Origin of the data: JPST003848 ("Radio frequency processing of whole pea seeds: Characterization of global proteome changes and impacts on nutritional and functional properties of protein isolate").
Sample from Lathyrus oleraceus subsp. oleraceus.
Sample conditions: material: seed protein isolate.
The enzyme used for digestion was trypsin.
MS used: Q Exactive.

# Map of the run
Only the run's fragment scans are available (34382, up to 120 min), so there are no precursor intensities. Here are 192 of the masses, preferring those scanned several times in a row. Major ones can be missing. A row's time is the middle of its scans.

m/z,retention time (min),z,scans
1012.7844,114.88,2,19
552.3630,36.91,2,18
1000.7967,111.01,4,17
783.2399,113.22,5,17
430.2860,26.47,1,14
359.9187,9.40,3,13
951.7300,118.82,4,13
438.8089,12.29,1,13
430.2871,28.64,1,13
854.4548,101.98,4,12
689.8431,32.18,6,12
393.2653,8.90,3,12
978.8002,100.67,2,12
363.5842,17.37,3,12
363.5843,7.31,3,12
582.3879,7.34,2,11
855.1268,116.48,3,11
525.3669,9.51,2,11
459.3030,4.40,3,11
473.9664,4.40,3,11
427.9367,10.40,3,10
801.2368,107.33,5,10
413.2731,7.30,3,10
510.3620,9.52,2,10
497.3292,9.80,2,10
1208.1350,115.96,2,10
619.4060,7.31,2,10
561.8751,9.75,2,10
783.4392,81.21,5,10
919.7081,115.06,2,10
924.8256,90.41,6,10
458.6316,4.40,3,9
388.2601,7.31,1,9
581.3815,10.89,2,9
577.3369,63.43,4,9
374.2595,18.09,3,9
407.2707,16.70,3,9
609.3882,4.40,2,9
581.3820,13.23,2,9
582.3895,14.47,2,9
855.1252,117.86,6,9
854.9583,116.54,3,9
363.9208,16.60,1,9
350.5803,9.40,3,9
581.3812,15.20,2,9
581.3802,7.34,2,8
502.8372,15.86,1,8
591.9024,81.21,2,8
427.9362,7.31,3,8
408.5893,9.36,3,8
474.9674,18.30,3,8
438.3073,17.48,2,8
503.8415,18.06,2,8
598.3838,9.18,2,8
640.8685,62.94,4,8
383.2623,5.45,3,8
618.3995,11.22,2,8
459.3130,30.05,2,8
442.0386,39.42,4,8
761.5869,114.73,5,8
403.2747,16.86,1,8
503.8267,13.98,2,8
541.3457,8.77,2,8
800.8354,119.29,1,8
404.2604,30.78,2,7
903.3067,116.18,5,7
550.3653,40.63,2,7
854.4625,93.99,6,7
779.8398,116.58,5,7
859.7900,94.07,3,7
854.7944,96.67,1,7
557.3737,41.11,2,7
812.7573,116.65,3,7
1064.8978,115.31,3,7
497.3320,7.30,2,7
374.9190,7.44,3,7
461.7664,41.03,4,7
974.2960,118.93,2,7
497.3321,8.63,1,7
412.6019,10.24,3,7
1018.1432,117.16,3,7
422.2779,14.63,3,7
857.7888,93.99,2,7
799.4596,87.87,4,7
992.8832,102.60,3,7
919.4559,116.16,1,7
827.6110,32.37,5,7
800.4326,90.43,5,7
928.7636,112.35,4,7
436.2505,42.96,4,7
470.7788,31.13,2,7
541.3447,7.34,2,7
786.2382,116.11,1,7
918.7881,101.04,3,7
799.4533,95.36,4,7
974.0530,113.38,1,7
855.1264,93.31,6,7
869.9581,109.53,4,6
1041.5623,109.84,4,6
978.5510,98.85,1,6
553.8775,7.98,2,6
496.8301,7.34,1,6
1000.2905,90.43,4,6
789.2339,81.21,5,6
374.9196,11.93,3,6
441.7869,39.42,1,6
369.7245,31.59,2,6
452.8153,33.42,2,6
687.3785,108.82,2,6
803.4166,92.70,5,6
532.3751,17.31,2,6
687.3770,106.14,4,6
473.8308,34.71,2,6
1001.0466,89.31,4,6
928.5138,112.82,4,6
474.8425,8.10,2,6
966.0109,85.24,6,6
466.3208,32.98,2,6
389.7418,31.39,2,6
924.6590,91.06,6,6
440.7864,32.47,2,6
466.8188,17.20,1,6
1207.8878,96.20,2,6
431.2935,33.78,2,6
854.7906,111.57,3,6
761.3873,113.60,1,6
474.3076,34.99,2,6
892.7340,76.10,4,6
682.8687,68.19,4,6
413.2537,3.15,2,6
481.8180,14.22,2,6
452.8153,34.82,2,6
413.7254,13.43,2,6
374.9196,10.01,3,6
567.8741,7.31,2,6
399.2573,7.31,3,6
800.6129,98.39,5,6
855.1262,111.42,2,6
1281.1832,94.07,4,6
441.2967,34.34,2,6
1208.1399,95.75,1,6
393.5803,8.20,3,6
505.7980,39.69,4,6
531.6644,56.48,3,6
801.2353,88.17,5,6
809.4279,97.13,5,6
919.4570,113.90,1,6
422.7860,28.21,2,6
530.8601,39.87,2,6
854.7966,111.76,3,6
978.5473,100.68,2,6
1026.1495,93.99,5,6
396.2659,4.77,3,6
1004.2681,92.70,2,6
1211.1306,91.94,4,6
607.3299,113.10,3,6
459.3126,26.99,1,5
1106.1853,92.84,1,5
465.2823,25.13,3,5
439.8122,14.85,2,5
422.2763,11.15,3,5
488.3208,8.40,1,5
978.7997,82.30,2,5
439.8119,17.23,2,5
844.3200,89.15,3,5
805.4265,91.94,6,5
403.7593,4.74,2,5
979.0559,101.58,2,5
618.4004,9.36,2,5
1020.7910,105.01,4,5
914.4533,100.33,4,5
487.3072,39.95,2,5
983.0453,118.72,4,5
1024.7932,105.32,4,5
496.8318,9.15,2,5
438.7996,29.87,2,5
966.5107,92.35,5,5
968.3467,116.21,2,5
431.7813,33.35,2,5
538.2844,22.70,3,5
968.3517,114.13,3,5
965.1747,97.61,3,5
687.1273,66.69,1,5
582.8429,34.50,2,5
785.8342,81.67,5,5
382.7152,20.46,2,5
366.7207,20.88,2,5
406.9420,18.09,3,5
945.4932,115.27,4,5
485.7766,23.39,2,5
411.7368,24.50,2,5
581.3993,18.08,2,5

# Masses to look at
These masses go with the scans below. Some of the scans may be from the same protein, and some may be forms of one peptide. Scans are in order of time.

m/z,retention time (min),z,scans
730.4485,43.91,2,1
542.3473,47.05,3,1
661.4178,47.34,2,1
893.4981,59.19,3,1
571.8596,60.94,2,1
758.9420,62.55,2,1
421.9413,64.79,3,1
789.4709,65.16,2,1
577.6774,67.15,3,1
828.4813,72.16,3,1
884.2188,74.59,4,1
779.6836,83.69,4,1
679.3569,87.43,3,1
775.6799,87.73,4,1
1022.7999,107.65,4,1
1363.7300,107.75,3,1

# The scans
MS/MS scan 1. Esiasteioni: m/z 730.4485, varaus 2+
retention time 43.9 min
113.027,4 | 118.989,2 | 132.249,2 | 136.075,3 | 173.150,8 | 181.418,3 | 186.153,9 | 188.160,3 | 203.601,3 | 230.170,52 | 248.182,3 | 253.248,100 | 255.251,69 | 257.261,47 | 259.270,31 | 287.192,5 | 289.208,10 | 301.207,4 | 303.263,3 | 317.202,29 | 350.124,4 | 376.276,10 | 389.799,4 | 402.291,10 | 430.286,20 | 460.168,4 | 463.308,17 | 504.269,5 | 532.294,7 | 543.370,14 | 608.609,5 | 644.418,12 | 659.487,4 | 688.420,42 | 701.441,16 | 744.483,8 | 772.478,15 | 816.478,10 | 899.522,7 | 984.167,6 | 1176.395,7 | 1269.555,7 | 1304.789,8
Ions assigned: 376.276 (y1 +K(tmt)) | 463.308 (y2 +S) | 688.420 (y4 +PQ) | 816.478 (y6 +GA) | 317.202 (b1 +(tmt)-S) | 430.286 (b2 +I) | 543.370 (b3 +L) | 644.418 (b4 +T) | 701.441 (b5 +G) | 772.478 (b6 +A) | 899.522 (y7-18) | 289.208 (a1) | 402.291 (a2) | 744.483 (a6) | 230.170 (intact tag)
Sequence: (tmt)-SILTGAPQSK(tmt)
ID confidence: very high, 99%
Source protein: dynamin GTPase (KIW84_076234, A0A9D4ZZ61)

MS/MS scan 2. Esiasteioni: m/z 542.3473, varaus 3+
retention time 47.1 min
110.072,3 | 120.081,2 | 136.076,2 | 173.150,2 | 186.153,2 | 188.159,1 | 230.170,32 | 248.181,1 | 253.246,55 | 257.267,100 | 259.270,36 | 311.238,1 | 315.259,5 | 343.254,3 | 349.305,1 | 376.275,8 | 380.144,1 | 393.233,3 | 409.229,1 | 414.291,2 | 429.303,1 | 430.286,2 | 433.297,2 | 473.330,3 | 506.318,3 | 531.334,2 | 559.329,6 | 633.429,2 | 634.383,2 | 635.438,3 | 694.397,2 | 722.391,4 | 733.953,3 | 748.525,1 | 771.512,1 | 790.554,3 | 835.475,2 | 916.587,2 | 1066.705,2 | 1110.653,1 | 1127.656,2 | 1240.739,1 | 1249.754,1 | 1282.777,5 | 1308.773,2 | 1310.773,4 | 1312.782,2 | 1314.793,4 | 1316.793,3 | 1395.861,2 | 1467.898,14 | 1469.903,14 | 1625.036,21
Ions assigned: 376.275 (y1 +K(tmt)) | 790.554 (y3 +GK(tmt)) | 1066.705 (y5 +YI) | 1282.777 (y7 +SE) | 343.254 (b1 +(tmt)-L) | 430.286 (b2 +S) | 559.329 (b3 +E) | 722.391 (b4 +Y) | 835.475 (b5 +I) | 1249.754 (b7 +GK(tmt)) | 315.259 (a1) | 531.334 (a3) | 694.397 (a4) | 136.076 (Y immonium) | 230.170 (intact tag)
Sequence: (tmt)-LSEYIGK(tmt)K(tmt)
ID confidence: high, 90%
Source protein: thioredoxin-dependent peroxiredoxin (KIW84_031243, A0A9D4XUG1)

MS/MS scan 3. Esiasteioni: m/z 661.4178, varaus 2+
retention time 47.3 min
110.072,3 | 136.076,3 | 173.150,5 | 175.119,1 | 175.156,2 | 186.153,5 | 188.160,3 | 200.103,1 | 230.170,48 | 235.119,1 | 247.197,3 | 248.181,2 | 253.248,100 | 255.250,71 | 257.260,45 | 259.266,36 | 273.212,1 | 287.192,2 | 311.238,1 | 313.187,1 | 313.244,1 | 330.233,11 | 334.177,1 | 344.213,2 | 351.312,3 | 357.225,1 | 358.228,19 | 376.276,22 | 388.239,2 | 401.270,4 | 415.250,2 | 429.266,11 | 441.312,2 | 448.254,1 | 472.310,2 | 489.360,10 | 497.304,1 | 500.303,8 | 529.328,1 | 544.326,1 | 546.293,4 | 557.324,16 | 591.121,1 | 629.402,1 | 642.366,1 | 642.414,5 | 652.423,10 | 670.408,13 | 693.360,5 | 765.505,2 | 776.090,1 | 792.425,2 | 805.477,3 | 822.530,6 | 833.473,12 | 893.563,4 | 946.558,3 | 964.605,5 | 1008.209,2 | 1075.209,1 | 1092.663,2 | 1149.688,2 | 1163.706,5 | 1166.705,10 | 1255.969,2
Ions assigned: 376.276 (y1 +K(tmt)) | 489.360 (y2 +L) | 652.423 (y3 +Y) | 765.505 (y4 +L) | 822.530 (y5 +G) | 893.563 (y6 +A) | 964.605 (y7 +A) | 358.228 (b1 +(tmt)-Q) | 429.266 (b2 +A) | 500.303 (b3 +A) | 557.324 (b4 +G) | 670.408 (b5 +L) | 833.473 (b6 +Y) | 946.558 (b7 +L) | 330.233 (a1) | 401.270 (a2) | 472.310 (a3) | 529.328 (a4) | 642.414 (a5) | 805.477 (a6) | 200.103 (internal AAG) | 313.187 (internal AAGL) | 334.177 (internal GLY) | 136.076 (Y immonium) | 230.170 (intact tag)
Sequence: (tmt)-QAAGLYLK(tmt)
ID confidence: very high, 99%
Source protein: Transportin-1 (KIW84_066257, A0A9D4WHM3)

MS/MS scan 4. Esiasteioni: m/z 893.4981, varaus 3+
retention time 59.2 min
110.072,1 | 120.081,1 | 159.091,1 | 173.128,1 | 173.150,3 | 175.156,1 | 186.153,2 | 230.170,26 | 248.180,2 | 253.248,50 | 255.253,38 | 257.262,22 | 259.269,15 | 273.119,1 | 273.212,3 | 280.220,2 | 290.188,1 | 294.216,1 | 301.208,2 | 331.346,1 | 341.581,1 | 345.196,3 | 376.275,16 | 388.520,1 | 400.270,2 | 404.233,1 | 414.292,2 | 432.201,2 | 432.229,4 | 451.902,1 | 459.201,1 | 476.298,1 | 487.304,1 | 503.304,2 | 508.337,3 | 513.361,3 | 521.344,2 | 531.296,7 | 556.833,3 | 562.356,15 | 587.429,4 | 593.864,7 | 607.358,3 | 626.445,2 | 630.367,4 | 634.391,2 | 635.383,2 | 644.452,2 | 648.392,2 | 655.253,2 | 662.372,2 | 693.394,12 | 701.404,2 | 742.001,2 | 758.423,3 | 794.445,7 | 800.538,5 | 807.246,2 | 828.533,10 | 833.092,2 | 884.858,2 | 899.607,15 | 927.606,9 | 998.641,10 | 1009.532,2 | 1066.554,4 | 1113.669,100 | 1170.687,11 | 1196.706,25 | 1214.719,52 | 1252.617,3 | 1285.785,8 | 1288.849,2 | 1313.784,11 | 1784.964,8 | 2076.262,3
Ions assigned: 376.275 (y1 +K(tmt)) | 562.356 (y2 +W) | 693.394 (y3 +M) | 794.445 (y4 +T) | 1009.532 (y6 +NT) | 1066.554 (y7 +G) | 1252.617 (y9 +GE) | 587.429 (b1 +(tmt)-K(tmt)) | 294.216 (b1^2) | 644.452 (b2 +G) | 828.533 (b4 +PS) | 927.606 (b5 +V) | 998.641 (b6 +A) | 1113.669 (b7 +D) | 1214.719 (b8 +T) | 1313.784 (b9 +V) | 626.445 (b2-18) | 1196.706 (b8-18) | 648.392 (b9-18^2) | 800.538 (a4) | 899.607 (a5) | 1285.785 (a9) | 273.119 (internal GNT) | 159.091 (W immonium) | 230.170 (intact tag)
Sequence: (tmt)-K(tmt)GPSVADTVIGEGNTTMWK(tmt)
ID confidence: very high, 99%
Source protein: Protein transport protein SEC23 (KIW84_052933, A0A9D4WRD7)

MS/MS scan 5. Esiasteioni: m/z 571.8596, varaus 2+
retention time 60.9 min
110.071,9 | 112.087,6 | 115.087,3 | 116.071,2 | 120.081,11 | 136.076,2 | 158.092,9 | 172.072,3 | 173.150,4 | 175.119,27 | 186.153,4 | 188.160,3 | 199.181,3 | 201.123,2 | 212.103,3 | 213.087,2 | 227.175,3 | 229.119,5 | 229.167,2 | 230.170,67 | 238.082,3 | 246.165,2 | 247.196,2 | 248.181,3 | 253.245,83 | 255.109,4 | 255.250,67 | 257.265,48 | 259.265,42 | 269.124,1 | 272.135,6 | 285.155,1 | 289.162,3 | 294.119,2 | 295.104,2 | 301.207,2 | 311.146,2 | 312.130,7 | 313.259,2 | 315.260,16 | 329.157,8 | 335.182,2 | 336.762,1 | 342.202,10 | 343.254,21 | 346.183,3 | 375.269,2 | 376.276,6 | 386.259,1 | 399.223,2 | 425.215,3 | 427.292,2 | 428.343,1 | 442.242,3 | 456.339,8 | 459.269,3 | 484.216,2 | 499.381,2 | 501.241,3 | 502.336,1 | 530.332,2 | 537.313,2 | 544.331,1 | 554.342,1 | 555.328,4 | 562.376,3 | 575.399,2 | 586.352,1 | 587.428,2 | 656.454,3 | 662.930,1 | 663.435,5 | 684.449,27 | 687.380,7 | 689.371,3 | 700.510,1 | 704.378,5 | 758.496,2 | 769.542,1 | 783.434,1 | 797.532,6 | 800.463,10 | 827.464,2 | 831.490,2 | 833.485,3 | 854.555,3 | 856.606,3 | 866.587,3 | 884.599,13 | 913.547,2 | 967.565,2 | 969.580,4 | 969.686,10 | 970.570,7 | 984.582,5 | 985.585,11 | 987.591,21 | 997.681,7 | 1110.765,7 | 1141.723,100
Ions assigned: 175.119 (y1 +R) | 289.162 (y2 +N) | 346.183 (y3 +G) | 459.269 (y4 +I) | 687.380 (y6 +DL) | 800.463 (y7 +I) | 343.254 (b1 +(tmt)-I) | 456.339 (b2 +I) | 684.449 (b4 +DL) | 797.532 (b5 +I) | 854.555 (b6 +G) | 158.092 (y1-17) | 272.135 (y2-17) | 329.157 (y3-17) | 442.242 (y4-17) | 555.328 (y5-17) | 783.434 (y7-17) | 315.260 (a1) | 428.343 (a2) | 656.454 (a4) | 769.542 (a5) | 112.087 (R-17 immonium) | 230.170 (intact tag)
Sequence: (tmt)-IIDLIGNR
ID confidence: very high, 99%
Source protein: Leucine-rich repeat-containing N-terminal plant-type domain-containing protein (KIW84_057927, A0A9D4X4H5)

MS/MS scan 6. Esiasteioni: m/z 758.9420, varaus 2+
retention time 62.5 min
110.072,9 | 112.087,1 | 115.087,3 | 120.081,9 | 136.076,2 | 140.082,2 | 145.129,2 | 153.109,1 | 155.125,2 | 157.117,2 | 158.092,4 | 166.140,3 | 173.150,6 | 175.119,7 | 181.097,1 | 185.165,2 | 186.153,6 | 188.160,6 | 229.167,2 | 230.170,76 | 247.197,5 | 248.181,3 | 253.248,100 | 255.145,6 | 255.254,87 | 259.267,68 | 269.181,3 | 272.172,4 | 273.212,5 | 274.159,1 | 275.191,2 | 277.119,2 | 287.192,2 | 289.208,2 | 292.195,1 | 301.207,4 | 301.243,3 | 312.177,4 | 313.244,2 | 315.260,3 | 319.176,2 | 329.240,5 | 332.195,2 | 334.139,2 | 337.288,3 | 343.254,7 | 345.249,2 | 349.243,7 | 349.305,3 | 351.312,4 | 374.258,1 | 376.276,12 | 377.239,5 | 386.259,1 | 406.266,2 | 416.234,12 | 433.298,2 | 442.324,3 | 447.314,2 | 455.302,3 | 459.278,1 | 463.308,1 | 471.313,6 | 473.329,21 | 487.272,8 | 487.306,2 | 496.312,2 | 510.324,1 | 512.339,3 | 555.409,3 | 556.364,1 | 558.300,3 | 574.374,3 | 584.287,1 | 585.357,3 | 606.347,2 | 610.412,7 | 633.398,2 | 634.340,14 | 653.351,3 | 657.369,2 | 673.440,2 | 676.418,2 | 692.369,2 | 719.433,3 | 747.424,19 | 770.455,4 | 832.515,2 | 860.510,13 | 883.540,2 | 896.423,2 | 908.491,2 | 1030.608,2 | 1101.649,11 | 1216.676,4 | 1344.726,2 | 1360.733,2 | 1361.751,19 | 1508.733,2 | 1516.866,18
Ions assigned: 175.119 (y1 +R) | 272.172 (y2 +P) | 558.300 (y5 +GTQ) | 657.369 (y6 +V) | 770.455 (y7 +L) | 883.540 (y8 +L) | 1030.608 (y9 +F) | 1101.649 (y10 +A) | 1216.676 (y11 +D) | 301.207 (b1 +(tmt)-A) | 416.234 (b2 +D) | 487.272 (b3 +A) | 634.340 (b4 +F) | 747.424 (b5 +L) | 860.510 (b6 +L) | 158.092 (y1-17) | 255.145 (y2-17) | 273.212 (a1) | 459.278 (a3) | 606.347 (a4) | 719.433 (a5) | 832.515 (a6) | 1516.866 (p) | 112.087 (R-17 immonium) | 120.081 (F immonium) | 230.170 (intact tag)
Sequence: (tmt)-ADAFLLVGTQPR
ID confidence: very high, 99%
Source protein: NADH dehydrogenase [ubiquinone] iron-sulfur protein 1, mitochondrial (KIW84_053522, A0A9D4WSZ6)

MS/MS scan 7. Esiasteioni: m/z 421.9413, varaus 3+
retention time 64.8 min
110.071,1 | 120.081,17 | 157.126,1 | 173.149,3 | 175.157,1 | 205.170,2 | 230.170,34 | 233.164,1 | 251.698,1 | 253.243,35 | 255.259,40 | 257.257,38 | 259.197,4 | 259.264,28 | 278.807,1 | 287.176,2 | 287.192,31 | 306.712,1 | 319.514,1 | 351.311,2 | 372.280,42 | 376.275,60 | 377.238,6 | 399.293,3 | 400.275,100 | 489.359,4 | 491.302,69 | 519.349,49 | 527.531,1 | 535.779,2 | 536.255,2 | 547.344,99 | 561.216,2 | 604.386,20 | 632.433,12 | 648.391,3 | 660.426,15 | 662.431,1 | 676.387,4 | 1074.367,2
Ions assigned: 376.275 (y1 +K(tmt)) | 491.302 (y2 +D) | 604.386 (y3 +I) | 287.192 (b1 +(tmt)-G) | 400.275 (b2 +L) | 547.344 (b3 +F) | 660.426 (b4 +I) | 259.197 (a1) | 372.280 (a2) | 519.349 (a3) | 632.433 (a4) | 120.081 (F immonium) | 230.170 (intact tag)
Sequence: (tmt)-GLFIIDK(tmt)
ID confidence: very high, 98%
Source protein: thioredoxin-dependent peroxiredoxin (KIW84_031243, A0A9D4XUG1)

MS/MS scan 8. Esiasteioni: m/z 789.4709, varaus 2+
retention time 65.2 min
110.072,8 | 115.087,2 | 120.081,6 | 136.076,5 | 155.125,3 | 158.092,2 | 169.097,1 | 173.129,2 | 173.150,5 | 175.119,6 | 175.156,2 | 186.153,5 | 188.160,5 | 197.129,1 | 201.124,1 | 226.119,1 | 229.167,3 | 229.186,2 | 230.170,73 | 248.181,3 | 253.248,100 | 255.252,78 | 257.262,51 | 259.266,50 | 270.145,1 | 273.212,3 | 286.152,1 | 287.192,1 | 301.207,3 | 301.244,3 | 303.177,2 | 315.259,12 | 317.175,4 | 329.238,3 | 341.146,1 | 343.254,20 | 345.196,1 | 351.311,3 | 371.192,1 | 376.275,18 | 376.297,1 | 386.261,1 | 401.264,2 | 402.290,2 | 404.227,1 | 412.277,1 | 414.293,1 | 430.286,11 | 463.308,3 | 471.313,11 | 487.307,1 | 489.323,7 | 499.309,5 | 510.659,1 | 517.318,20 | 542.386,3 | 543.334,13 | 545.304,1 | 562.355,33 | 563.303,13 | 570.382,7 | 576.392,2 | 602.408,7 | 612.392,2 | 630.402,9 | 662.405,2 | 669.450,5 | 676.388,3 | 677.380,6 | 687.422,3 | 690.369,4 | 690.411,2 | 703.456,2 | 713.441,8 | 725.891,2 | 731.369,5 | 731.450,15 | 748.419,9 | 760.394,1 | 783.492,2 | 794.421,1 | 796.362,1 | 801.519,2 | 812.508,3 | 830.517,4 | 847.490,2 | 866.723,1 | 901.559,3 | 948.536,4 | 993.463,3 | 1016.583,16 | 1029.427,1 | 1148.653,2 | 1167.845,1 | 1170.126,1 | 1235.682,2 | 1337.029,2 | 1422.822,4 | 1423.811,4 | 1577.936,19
Ions assigned: 376.275 (y1 +K(tmt)) | 562.355 (y2 +W) | 677.380 (y3 +D) | 748.419 (y4 +A) | 847.490 (y5 +V) | 948.536 (y6 +T) | 1148.653 (y8 +SI) | 1235.682 (y9 +S) | 343.254 (b1 +(tmt)-L) | 430.286 (b2 +S) | 517.318 (b3 +S) | 630.402 (b4 +I) | 731.450 (b5 +T) | 830.517 (b6 +V) | 901.559 (b7 +A) | 1016.583 (b8 +D) | 412.277 (b2-18) | 499.309 (b3-18) | 612.392 (b4-18) | 713.441 (b5-18) | 812.508 (b6-18) | 315.259 (a1) | 402.290 (a2) | 489.323 (a3) | 602.408 (a4) | 703.456 (a5) | 1577.936 (p) | 230.170 (intact tag)
Sequence: (tmt)-LSSITVADWK(tmt)
ID confidence: very high, 99%
Source protein: Leucine-rich repeat-containing N-terminal plant-type domain-containing protein (KIW84_057927, A0A9D4X4H5)

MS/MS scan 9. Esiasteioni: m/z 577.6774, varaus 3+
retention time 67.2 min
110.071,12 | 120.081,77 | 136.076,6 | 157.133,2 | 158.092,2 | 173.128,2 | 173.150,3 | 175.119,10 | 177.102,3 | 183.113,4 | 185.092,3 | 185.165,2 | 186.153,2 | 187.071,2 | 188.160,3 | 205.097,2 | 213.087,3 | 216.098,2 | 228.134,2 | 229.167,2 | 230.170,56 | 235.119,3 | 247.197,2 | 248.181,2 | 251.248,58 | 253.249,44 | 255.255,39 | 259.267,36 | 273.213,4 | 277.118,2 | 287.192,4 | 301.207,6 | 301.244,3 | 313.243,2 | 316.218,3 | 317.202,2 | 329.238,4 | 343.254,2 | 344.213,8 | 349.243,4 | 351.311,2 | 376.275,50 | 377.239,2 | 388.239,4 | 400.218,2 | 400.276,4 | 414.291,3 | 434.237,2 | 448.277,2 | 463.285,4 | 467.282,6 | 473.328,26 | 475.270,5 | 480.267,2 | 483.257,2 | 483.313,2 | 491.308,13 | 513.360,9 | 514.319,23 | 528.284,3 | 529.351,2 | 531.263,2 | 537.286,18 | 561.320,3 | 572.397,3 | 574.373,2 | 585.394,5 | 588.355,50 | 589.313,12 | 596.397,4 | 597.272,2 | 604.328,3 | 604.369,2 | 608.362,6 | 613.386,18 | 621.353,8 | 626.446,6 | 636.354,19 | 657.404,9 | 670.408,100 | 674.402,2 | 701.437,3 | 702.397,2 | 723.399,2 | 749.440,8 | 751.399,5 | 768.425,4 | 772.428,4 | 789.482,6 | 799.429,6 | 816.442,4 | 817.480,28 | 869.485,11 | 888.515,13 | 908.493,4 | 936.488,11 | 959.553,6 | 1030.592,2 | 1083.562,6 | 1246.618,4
Ions assigned: 175.119 (y1 +R) | 529.351 (y5) | 657.404 (y6 +Q) | 772.428 (y7 +D) | 869.485 (y8 +P) | 317.202 (b1 +(tmt)-S) | 480.267 (b2 +Y) | 537.286 (b3 +G) | 636.354 (b4 +V) | 749.440 (b5 +L) | 158.092 (y1-17) | 608.362 (a4) | 136.076 (Y immonium) | 230.170 (intact tag)
Sequence: (tmt)-SYGVLIPDQGIALR
ID confidence: high, 90%
Source protein: thioredoxin-dependent peroxiredoxin (KIW84_031243, A0A9D4XUG1)

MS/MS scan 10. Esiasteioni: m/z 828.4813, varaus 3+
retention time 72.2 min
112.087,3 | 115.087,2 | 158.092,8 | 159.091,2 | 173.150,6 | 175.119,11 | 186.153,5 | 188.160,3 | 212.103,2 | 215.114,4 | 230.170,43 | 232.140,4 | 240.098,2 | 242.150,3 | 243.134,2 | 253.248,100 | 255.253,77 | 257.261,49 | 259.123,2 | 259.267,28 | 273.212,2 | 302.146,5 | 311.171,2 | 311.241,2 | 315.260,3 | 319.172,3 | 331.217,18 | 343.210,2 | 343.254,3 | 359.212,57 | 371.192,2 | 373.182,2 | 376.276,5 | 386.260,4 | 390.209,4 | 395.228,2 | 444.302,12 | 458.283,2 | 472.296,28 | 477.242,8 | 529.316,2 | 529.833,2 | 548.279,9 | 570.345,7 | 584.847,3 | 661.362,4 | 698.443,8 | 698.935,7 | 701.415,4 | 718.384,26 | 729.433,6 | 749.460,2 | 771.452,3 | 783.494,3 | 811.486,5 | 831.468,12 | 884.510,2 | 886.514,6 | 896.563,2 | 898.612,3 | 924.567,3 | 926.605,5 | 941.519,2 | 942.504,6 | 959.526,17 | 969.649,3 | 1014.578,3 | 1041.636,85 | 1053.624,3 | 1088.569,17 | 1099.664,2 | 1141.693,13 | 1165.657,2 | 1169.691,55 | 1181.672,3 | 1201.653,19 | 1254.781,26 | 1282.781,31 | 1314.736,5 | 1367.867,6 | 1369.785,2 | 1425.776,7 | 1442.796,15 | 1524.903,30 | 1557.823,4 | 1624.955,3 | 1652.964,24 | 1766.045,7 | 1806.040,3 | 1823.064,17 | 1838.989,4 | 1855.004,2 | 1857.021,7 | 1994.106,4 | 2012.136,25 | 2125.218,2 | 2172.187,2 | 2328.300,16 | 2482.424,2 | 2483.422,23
Ions assigned: 175.119 (y1 +R) | 232.140 (y2 +G) | 319.172 (y3 +S) | 390.209 (y4 +A) | 477.242 (y5 +S) | 548.279 (y6 +A) | 661.362 (y7 +L) | 718.384 (y8 +G) | 831.468 (y9 +L) | 959.526 (y10 +Q) | 1088.569 (y11 +E) | 1201.653 (y12 +L) | 1314.736 (y13 +I) | 1442.796 (y14 +Q) | 1557.823 (y15 +D) | 2012.136 (y17 +PK(tmt)) | 2125.218 (y18 +I) | 359.212 (b1 +(tmt)-E) | 472.296 (b2 +I) | 926.605 (b4 +PK(tmt)) | 1041.636 (b5 +D) | 1169.691 (b6 +Q) | 1282.781 (b7 +I) | 1524.903 (b9 +LE) | 1652.964 (b10 +Q) | 1766.045 (b11 +L) | 1823.064 (b12 +G) | 158.092 (y1-17) | 215.114 (y2-17) | 302.146 (y3-17) | 373.182 (y4-17) | 941.519 (y10-18) | 942.504 (y10-17) | 1425.776 (y14-17) | 1994.106 (y17-18) | 1806.040 (b12-17) | 331.217 (a1) | 444.302 (a2) | 898.612 (a4) | 1141.693 (a6) | 1254.781 (a7) | 2483.422 (p) | 242.150 (internal QI) | 243.134 (internal LE) | 371.192 (internal LEQ) | 570.345 (internal PK(tmt)D) | 811.486 (internal PK(tmt)DQI) | 924.567 (internal PK(tmt)DQIL) | 112.087 (R-17 immonium) | 230.170 (intact tag)
Sequence: (tmt)-EIPK(tmt)DQILEQLGLASASGR
ID confidence: very high, 99%
Source protein: Protein transport protein SEC23 (KIW84_052933, A0A9D4WRD7)

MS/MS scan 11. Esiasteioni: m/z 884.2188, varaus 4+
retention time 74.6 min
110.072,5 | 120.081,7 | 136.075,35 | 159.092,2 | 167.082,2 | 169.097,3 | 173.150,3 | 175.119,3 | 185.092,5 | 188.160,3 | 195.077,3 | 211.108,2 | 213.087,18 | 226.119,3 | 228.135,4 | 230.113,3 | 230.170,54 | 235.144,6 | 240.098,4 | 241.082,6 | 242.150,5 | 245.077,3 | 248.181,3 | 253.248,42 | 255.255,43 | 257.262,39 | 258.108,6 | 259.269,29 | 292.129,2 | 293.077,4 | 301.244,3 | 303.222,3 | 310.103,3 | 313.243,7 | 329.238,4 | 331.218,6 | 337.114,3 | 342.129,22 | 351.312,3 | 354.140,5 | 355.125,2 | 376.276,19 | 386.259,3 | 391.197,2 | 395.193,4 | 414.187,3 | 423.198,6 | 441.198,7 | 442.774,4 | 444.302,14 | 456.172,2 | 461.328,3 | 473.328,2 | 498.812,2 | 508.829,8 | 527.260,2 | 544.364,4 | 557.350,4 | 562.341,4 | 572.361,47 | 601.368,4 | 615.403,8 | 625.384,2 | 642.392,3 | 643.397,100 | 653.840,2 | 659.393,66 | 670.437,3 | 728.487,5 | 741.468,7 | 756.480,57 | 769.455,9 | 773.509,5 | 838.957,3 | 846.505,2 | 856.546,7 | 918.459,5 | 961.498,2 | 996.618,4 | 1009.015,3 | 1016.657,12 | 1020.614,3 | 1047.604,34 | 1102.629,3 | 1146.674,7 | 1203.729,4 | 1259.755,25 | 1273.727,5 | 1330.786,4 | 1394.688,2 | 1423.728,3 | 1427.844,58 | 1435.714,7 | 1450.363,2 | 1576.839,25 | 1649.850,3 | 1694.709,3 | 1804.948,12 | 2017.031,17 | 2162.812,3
Ions assigned: 376.276 (y1 +K[+229.1629]) | 562.341 (y3 +GE) | 659.393 (y4 +P) | 1016.657 (y5 +K[+229.1629]) | 508.829 (y5^2) | 1259.755 (y7 +GW) | 1330.786 (y8 +A) | 1427.844 (y9 +P) | 1576.839 (y10 +C[+45.9877]) | 1804.948 (y12 +EV) | 2017.031 (y14 +PD) | 1009.015 (y14^2) | 331.218 (b1 +[+229.1629]-T) | 444.302 (b2 +L) | 572.361 (b3 +Q) | 643.397 (b4 +A) | 756.480 (b5 +L) | 1047.604 (b7 +QY) | 1146.674 (b8 +V) | 625.384 (b4-18) | 303.222 (a1) | 544.364 (a3) | 615.403 (a4) | 728.487 (a5) | 169.097 (internal PA) | 185.092 (internal PD-28) | 213.087 (internal PD) | 226.119 (internal PAG) | 228.135 (internal VQ) | 230.113 (internal QE-28) | 240.098 (internal QE-18) | 242.150 (internal LQ) | 245.077 (internal DE) | 258.108 (internal QE) | 292.129 (internal QY) | 342.129 (internal PDE) | 391.197 (internal QYV) | 441.198 (internal PDEV) | 456.172 (internal ENPD) | 601.368 (internal GWK[+229.1629]) | 769.455 (internal PAGWK[+229.1629]) | 136.075 (Y immonium) | 159.092 (W immonium) | 230.170 (intact tag)
Sequence: [+229.1629]-TLQALQYVQENPDEVC[+45.9877]PAGWK[+229.1629]PGEK[+229.1629]
ID confidence: high, 90%
Source protein: thioredoxin-dependent peroxiredoxin (KIW84_031243, A0A9D4XUG1)

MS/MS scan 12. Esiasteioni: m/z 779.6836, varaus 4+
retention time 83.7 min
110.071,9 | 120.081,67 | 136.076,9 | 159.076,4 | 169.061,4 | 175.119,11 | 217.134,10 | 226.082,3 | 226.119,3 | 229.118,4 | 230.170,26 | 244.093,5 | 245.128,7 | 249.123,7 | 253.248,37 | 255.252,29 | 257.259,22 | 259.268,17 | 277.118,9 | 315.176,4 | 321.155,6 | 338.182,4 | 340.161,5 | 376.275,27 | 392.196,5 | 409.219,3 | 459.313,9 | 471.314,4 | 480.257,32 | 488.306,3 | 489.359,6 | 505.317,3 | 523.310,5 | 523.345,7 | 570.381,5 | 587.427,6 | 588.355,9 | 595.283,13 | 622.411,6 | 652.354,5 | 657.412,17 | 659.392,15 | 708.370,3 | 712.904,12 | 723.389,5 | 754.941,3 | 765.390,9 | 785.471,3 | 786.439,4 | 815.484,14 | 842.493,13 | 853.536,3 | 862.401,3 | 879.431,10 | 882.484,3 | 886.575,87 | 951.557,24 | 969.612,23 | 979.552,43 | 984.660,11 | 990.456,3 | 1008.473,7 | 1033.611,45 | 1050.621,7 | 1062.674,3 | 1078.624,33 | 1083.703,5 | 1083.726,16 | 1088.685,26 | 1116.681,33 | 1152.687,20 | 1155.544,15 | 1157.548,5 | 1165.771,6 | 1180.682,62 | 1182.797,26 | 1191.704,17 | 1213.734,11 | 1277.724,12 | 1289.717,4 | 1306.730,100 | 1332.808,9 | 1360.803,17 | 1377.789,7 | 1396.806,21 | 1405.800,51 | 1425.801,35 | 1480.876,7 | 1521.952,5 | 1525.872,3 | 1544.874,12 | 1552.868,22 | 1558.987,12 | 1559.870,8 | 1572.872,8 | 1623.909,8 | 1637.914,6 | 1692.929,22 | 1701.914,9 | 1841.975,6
Ions assigned: 376.275 (y1 +K(tmt)) | 523.310 (y2 +M(ox)) | 652.354 (y3 +E) | 723.389 (y4 +A) | 471.314 (b2 +(tmt)-QL) | 570.381 (b3 +V) | 657.412 (b4 +S) | 785.471 (b5 +Q) | 842.493 (b6 +G) | 979.552 (b7 +H) | 1078.624 (b8 +V) | 1191.704 (b9 +L) | 1306.730 (b10 +D) | 1405.800 (b11 +V) | 1552.868 (b12 +F) | 1623.909 (b13 +A) | 459.313 (y2-64) | 588.355 (y3-64) | 659.392 (y4-64) | 815.484 (y6-64) | 1692.929 (b14-18) | 882.484 (b15-18^2) | 951.557 (a7) | 1050.621 (a8) | 110.071 (H immonium) | 120.081 (F immonium) | 230.170 (intact tag)
Sequence: (tmt)-QLVSQGHVLDVFASALDQVGVAEM(ox)K(tmt)
ID confidence: high, 90%
Source protein: Protein transport protein SEC23 (KIW84_052933, A0A9D4WRD7)
Probably co-isolated: (tmt)-K(tmt)IADM(ox)FPFFEGTVFENGIDAAYR, charge 4, m/z 778.91; its peaks: 175.119 (y1) | 338.182 (y2) | 409.219 (y3) | 480.257 (y4) | 595.283 (y5) | 708.370 (y6) | 765.390 (y7) | 879.431 (y8) | 886.575 (b4) | 1008.473 (y9) | 1033.611 (b5) | 1155.544 (y10) | 1180.682 (b6) | 1277.724 (b7)

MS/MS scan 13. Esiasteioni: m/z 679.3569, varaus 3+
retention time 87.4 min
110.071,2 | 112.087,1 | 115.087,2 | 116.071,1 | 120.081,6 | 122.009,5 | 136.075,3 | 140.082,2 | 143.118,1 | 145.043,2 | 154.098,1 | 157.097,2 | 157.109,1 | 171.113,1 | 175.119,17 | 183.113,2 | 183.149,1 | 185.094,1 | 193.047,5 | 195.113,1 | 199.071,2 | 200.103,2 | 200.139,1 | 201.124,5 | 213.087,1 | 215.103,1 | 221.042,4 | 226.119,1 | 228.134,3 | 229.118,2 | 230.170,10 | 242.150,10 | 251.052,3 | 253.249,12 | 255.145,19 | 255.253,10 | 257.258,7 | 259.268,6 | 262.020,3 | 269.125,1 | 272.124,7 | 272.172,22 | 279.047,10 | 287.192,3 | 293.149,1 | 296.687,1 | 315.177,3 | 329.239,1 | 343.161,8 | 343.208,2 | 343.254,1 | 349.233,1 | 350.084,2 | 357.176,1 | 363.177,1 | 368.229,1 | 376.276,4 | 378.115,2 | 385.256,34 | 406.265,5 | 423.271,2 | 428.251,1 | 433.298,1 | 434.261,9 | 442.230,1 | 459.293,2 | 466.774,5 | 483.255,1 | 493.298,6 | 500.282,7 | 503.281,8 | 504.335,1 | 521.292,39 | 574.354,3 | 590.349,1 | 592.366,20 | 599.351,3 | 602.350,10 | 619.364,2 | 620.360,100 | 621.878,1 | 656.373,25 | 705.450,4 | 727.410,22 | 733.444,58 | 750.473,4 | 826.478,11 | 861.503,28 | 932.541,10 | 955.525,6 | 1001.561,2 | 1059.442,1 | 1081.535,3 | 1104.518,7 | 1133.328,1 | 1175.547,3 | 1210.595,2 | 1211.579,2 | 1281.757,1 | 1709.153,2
Ions assigned: 175.119 (y1 +R) | 272.172 (y2 +P) | 385.256 (y3 +I) | 500.282 (y4 +D) | 599.351 (y5 +V) | 656.373 (y6 +G) | 727.410 (y7 +A) | 826.478 (y8 +V) | 955.525 (y9 +E) | 1104.518 (y10 +C[+45.9877]) | 1175.547 (y11 +A) | 287.192 (b1 +[+229.1629]-G) | 434.261 (b2 +F) | 521.292 (b3 +S) | 620.360 (b4 +V) | 733.444 (b5 +L) | 861.503 (b6 +Q) | 932.541 (b7 +A) | 1081.535 (b8 +C[+45.9877]) | 157.109 (y1-18) | 255.145 (y2-17) | 368.229 (y3-17) | 483.255 (y4-17) | 503.281 (b3-18) | 602.350 (b4-18) | 406.265 (a2) | 493.298 (a3) | 592.366 (a4) | 705.450 (a5) | 143.118 (internal VA-28) | 157.097 (internal GV) | 171.113 (internal VA) | 193.047 (internal AC[+45.9877]-28) | 200.103 (internal QA) | 201.124 (internal EV-28) | 215.103 (internal VD) | 221.042 (internal AC[+45.9877]) | 228.134 (internal VAG) | 229.118 (internal EV) | 242.150 (internal LQ) | 251.052 (internal C[+45.9877]E-28) | 272.124 (internal GVD) | 279.047 (internal C[+45.9877]E) | 343.161 (internal AGVD) | 350.084 (internal AC[+45.9877]E) | 357.176 (internal EVAG) | 378.115 (internal C[+45.9877]EV) | 428.251 (internal SVLQ) | 112.087 (R-17 immonium) | 120.081 (F immonium) | 230.170 (intact tag)
Sequence: [+229.1629]-GFSVLQAC[+45.9877]EVAGVDIPR
ID confidence: high, 90%
Source protein: NADH dehydrogenase [ubiquinone] iron-sulfur protein 1, mitochondrial (KIW84_053522, A0A9D4WSZ6)

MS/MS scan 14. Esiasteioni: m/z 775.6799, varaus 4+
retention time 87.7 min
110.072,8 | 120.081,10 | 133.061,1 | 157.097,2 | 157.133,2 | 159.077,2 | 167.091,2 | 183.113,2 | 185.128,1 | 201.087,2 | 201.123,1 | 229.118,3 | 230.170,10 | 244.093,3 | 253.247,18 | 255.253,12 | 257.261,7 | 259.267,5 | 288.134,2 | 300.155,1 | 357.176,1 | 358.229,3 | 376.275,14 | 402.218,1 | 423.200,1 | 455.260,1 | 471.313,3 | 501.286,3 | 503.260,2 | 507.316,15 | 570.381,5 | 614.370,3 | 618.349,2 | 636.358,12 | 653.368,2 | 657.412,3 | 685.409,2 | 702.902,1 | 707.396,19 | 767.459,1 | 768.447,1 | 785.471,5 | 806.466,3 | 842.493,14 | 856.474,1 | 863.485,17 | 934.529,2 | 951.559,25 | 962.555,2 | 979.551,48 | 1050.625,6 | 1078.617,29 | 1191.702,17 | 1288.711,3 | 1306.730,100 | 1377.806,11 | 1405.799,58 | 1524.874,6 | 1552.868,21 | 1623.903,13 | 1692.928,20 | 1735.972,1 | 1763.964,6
Relative to scan 12, the neutral mass is about 16.01 Da lighter. Recurring here: scan 12's b7, b8, b9, b10, b11, b12, b13 and y1.
Ions assigned: 376.275 (y1 +K(tmt)) | 507.316 (y2 +M) | 636.358 (y3 +E) | 707.396 (y4 +A) | 806.466 (y5 +V) | 863.485 (y6 +G) | 962.555 (y7 +V) | 358.229 (b1 +(tmt)-Q) | 471.313 (b2 +L) | 570.381 (b3 +V) | 657.412 (b4 +S) | 785.471 (b5 +Q) | 842.493 (b6 +G) | 979.551 (b7 +H) | 1078.617 (b8 +V) | 1191.702 (b9 +L) | 1306.730 (b10 +D) | 1405.799 (b11 +V) | 1552.868 (b12 +F) | 1623.903 (b13 +A) | 618.349 (y3-18) | 767.459 (b5-18) | 768.447 (b5-17) | 1288.711 (b10-18) | 1692.928 (b14-18) | 1763.964 (b15-18) | 951.559 (a7) | 1050.625 (a8) | 1377.806 (a11) | 1524.874 (a12) | 157.097 (internal VG) | 157.133 (internal AL-28) | 159.077 (internal AS) | 185.128 (internal AL) | 201.087 (internal AE) | 201.123 (internal LD-28) | 229.118 (internal LD) | 244.093 (internal DQ) | 300.155 (internal ALD) | 357.176 (internal LDQ) | 110.072 (H immonium) | 120.081 (F immonium) | 230.170 (intact tag)
Sequence: (tmt)-QLVSQGHVLDVFASALDQVGVAEMK(tmt)
ID confidence: very high, 99%
Source protein: Protein transport protein SEC23 (KIW84_052933, A0A9D4WRD7)

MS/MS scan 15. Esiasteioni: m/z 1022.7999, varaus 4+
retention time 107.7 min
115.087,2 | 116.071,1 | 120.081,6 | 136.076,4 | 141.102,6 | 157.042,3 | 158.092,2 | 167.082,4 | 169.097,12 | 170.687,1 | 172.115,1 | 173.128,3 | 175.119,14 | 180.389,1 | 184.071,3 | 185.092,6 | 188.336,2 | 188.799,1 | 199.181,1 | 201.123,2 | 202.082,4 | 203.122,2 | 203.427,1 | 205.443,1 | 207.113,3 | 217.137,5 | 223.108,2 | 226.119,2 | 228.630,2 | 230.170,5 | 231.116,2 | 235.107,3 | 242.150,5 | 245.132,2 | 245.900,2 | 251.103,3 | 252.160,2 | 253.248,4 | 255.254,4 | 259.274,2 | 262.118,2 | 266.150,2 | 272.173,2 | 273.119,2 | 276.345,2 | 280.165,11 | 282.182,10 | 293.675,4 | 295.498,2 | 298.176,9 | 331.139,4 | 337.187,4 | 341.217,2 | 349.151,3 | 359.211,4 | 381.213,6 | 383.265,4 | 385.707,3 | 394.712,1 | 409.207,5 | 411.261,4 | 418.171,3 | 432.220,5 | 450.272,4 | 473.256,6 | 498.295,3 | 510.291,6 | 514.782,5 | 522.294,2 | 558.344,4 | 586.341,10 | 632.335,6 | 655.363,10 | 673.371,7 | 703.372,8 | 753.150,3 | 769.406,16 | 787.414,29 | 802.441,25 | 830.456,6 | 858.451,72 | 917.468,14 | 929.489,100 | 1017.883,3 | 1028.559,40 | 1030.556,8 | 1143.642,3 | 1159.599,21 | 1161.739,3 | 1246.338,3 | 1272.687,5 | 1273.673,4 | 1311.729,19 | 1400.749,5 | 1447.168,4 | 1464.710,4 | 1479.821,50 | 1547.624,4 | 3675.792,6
Ions assigned: 175.119 (y1 +R) | 432.220 (y4 +AAD) | 632.335 (y6 +SI) | 703.372 (y7 +A) | 802.441 (y8 +V) | 917.468 (y9 +D) | 1030.556 (y10 +L) | 1143.642 (y11 +L) | 1311.729 (y13 +PA) | 1479.821 (y15 +PA) | 359.211 (b1 +(tmt)-E) | 473.256 (b2 +N) | 586.341 (b3 +I) | 673.371 (b4 +S) | 787.414 (b5 +N) | 858.451 (b6 +A) | 929.489 (b7 +A) | 1028.559 (b8 +V) | 1159.599 (b9 +M) | 1272.687 (b10 +I) | 1400.749 (b11 +Q) | 158.092 (y1-17) | 273.119 (y2-17) | 655.363 (b4-18) | 769.406 (b5-18) | 558.344 (a3) | 830.456 (a6) | 141.102 (internal PA-28) | 167.082 (internal PS-18) | 169.097 (internal PA) | 173.128 (internal IS-28) | 184.071 (internal SN-18) | 185.092 (internal PS) | 201.123 (internal IS) | 202.082 (internal SN) | 203.122 (internal VM-28) | 207.113 (internal SF-28) | 217.137 (internal MI-28) | 223.108 (internal SY-28) | 226.119 (internal QP) | 231.116 (internal VM) | 235.107 (internal SF) | 242.150 (internal IQ) | 245.132 (internal MI) | 251.103 (internal SY) | 262.118 (internal FN) | 266.150 (internal PAP) | 280.165 (internal PSL-18) | 282.182 (internal LPA) | 298.176 (internal PSL) | 331.139 (internal SFN-18) | 337.187 (internal PAPA) | 349.151 (internal SFN) | 411.261 (internal PSLI) | 450.272 (internal PAPAL) | 498.295 (internal PSLIS) | 510.291 (internal PALLD) | 120.081 (F immonium) | 136.076 (Y immonium) | 230.170 (intact tag)
Sequence: (tmt)-ENISNAAVMIQPSLISYSFNSLPAPALLDVASIAADR
ID confidence: very high, 99%
Source protein: Protein transport protein SEC23 (KIW84_052933, A0A9D4WRD7)

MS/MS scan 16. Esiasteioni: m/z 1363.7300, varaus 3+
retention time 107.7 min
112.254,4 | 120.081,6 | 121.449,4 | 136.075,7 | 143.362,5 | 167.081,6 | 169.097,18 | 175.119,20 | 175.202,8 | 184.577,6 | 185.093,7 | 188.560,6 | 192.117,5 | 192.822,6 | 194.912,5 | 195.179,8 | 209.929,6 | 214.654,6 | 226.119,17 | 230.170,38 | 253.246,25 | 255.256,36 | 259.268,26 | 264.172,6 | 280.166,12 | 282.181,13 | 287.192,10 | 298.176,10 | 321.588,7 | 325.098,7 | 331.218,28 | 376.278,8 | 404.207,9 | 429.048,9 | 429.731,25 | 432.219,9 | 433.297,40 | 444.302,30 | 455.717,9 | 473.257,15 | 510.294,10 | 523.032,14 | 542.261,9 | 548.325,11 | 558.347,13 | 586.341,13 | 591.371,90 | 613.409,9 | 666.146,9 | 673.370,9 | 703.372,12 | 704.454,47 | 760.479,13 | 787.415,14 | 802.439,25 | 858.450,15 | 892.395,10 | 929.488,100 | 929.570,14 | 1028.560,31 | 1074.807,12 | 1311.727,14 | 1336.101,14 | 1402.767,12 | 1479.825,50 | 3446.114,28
Ions assigned: 175.119 (y1 +R) | 432.219 (y4 +AAD) | 703.372 (y7 +ASI) | 802.439 (y8 +V) | 1311.727 (y13) | 1479.825 (y15 +PA) | 473.257 (b2 +(tmt)-EN) | 586.341 (b3 +I) | 673.370 (b4 +S) | 787.415 (b5 +N) | 858.450 (b6 +A) | 929.488 (b7 +A) | 1028.560 (b8 +V) | 331.218 (a1) | 558.347 (a3) | 280.166 (internal PSL-18) | 282.181 (internal LPA) | 298.176 (internal PSL) | 510.294 (internal PALLD) | 120.081 (F immonium) | 136.075 (Y immonium) | 230.170 (intact tag)
Sequence: (tmt)-ENISNAAVMIQPSLISYSFNSLPAPALLDVASIAADR with an M+1 precursor
ID confidence: high, 85%
Next best: none of these (very low, 15%)
Source protein: Protein transport protein SEC23 (KIW84_052933, A0A9D4WRD7)

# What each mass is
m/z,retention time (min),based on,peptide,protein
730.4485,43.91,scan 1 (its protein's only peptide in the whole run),(tmt)-SILTGAPQSK(tmt),dynamin GTPase (A0A9D4ZZ61) (rests on one peptide)
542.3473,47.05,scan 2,(tmt)-LSEYIGK(tmt)K(tmt),thioredoxin-dependent peroxiredoxin (A0A9D4XUG1)
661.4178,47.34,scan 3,(tmt)-QAAGLYLK(tmt),Transportin-1 (A0A9D4WHM3)
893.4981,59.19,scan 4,(tmt)-K(tmt)GPSVADTVIGEGNTTMWK(tmt),Protein transport protein SEC23 (A0A9D4WRD7)
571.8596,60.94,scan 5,(tmt)-IIDLIGNR,Leucine-rich repeat-containing N-terminal plant-type domain-containing protein (A0A9D4X4H5)
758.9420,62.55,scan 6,(tmt)-ADAFLLVGTQPR,"NADH dehydrogenase [ubiquinone] iron-sulfur protein 1, mitochondrial (A0A9D4WSZ6)"
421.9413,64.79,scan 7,(tmt)-GLFIIDK(tmt),thioredoxin-dependent peroxiredoxin (A0A9D4XUG1)
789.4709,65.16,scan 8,(tmt)-LSSITVADWK(tmt),Leucine-rich repeat-containing N-terminal plant-type domain-containing protein (A0A9D4X4H5)
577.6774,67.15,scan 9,(tmt)-SYGVLIPDQGIALR,thioredoxin-dependent peroxiredoxin (A0A9D4XUG1)
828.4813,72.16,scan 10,(tmt)-EIPK(tmt)DQILEQLGLASASGR,Protein transport protein SEC23 (A0A9D4WRD7)
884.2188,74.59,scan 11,[+229.1629]-TLQALQYVQENPDEVC[+45.9877]PAGWK[+229.1629]PGEK[+229.1629],thioredoxin-dependent peroxiredoxin (A0A9D4XUG1)
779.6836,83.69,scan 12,(tmt)-QLVSQGHVLDVFASALDQVGVAEM(ox)K(tmt),Protein transport protein SEC23 (A0A9D4WRD7)
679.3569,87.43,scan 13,[+229.1629]-GFSVLQAC[+45.9877]EVAGVDIPR,"NADH dehydrogenase [ubiquinone] iron-sulfur protein 1, mitochondrial (A0A9D4WSZ6)"
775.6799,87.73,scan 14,(tmt)-QLVSQGHVLDVFASALDQVGVAEMK(tmt),Protein transport protein SEC23 (A0A9D4WRD7)
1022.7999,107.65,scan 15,(tmt)-ENISNAAVMIQPSLISYSFNSLPAPALLDVASIAADR,Protein transport protein SEC23 (A0A9D4WRD7)
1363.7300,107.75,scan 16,(tmt)-ENISNAAVMIQPSLISYSFNSLPAPALLDVASIAADR with an M+1 precursor,Protein transport protein SEC23 (A0A9D4WRD7)

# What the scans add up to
- Scans 2, 7, 9 and 11: 4 peptides of thioredoxin-dependent peroxiredoxin (KIW84_031243, A0A9D4XUG1). These scans cover residues 95-102, 180-200 and 224-248 of its 264 residues.
- Scans 4, 10, 12, 14, 15 and 16: 4 peptides of Protein transport protein SEC23 (KIW84_052933, A0A9D4WRD7). These scans cover residues 193-211, 335-359, 426-444 and 609-645 of its 761 residues.
- Scans 5 and 8: 2 peptides of Leucine-rich repeat-containing N-terminal plant-type domain-containing protein (KIW84_057927, A0A9D4X4H5). These scans cover residues 112-121 and 139-146 of its 372 residues.
- Scans 6 and 13: 2 peptides of NADH dehydrogenase [ubiquinone] iron-sulfur protein 1, mitochondrial (KIW84_053522, A0A9D4WSZ6). These scans cover residues 90-106 and 439-450 of its 747 residues.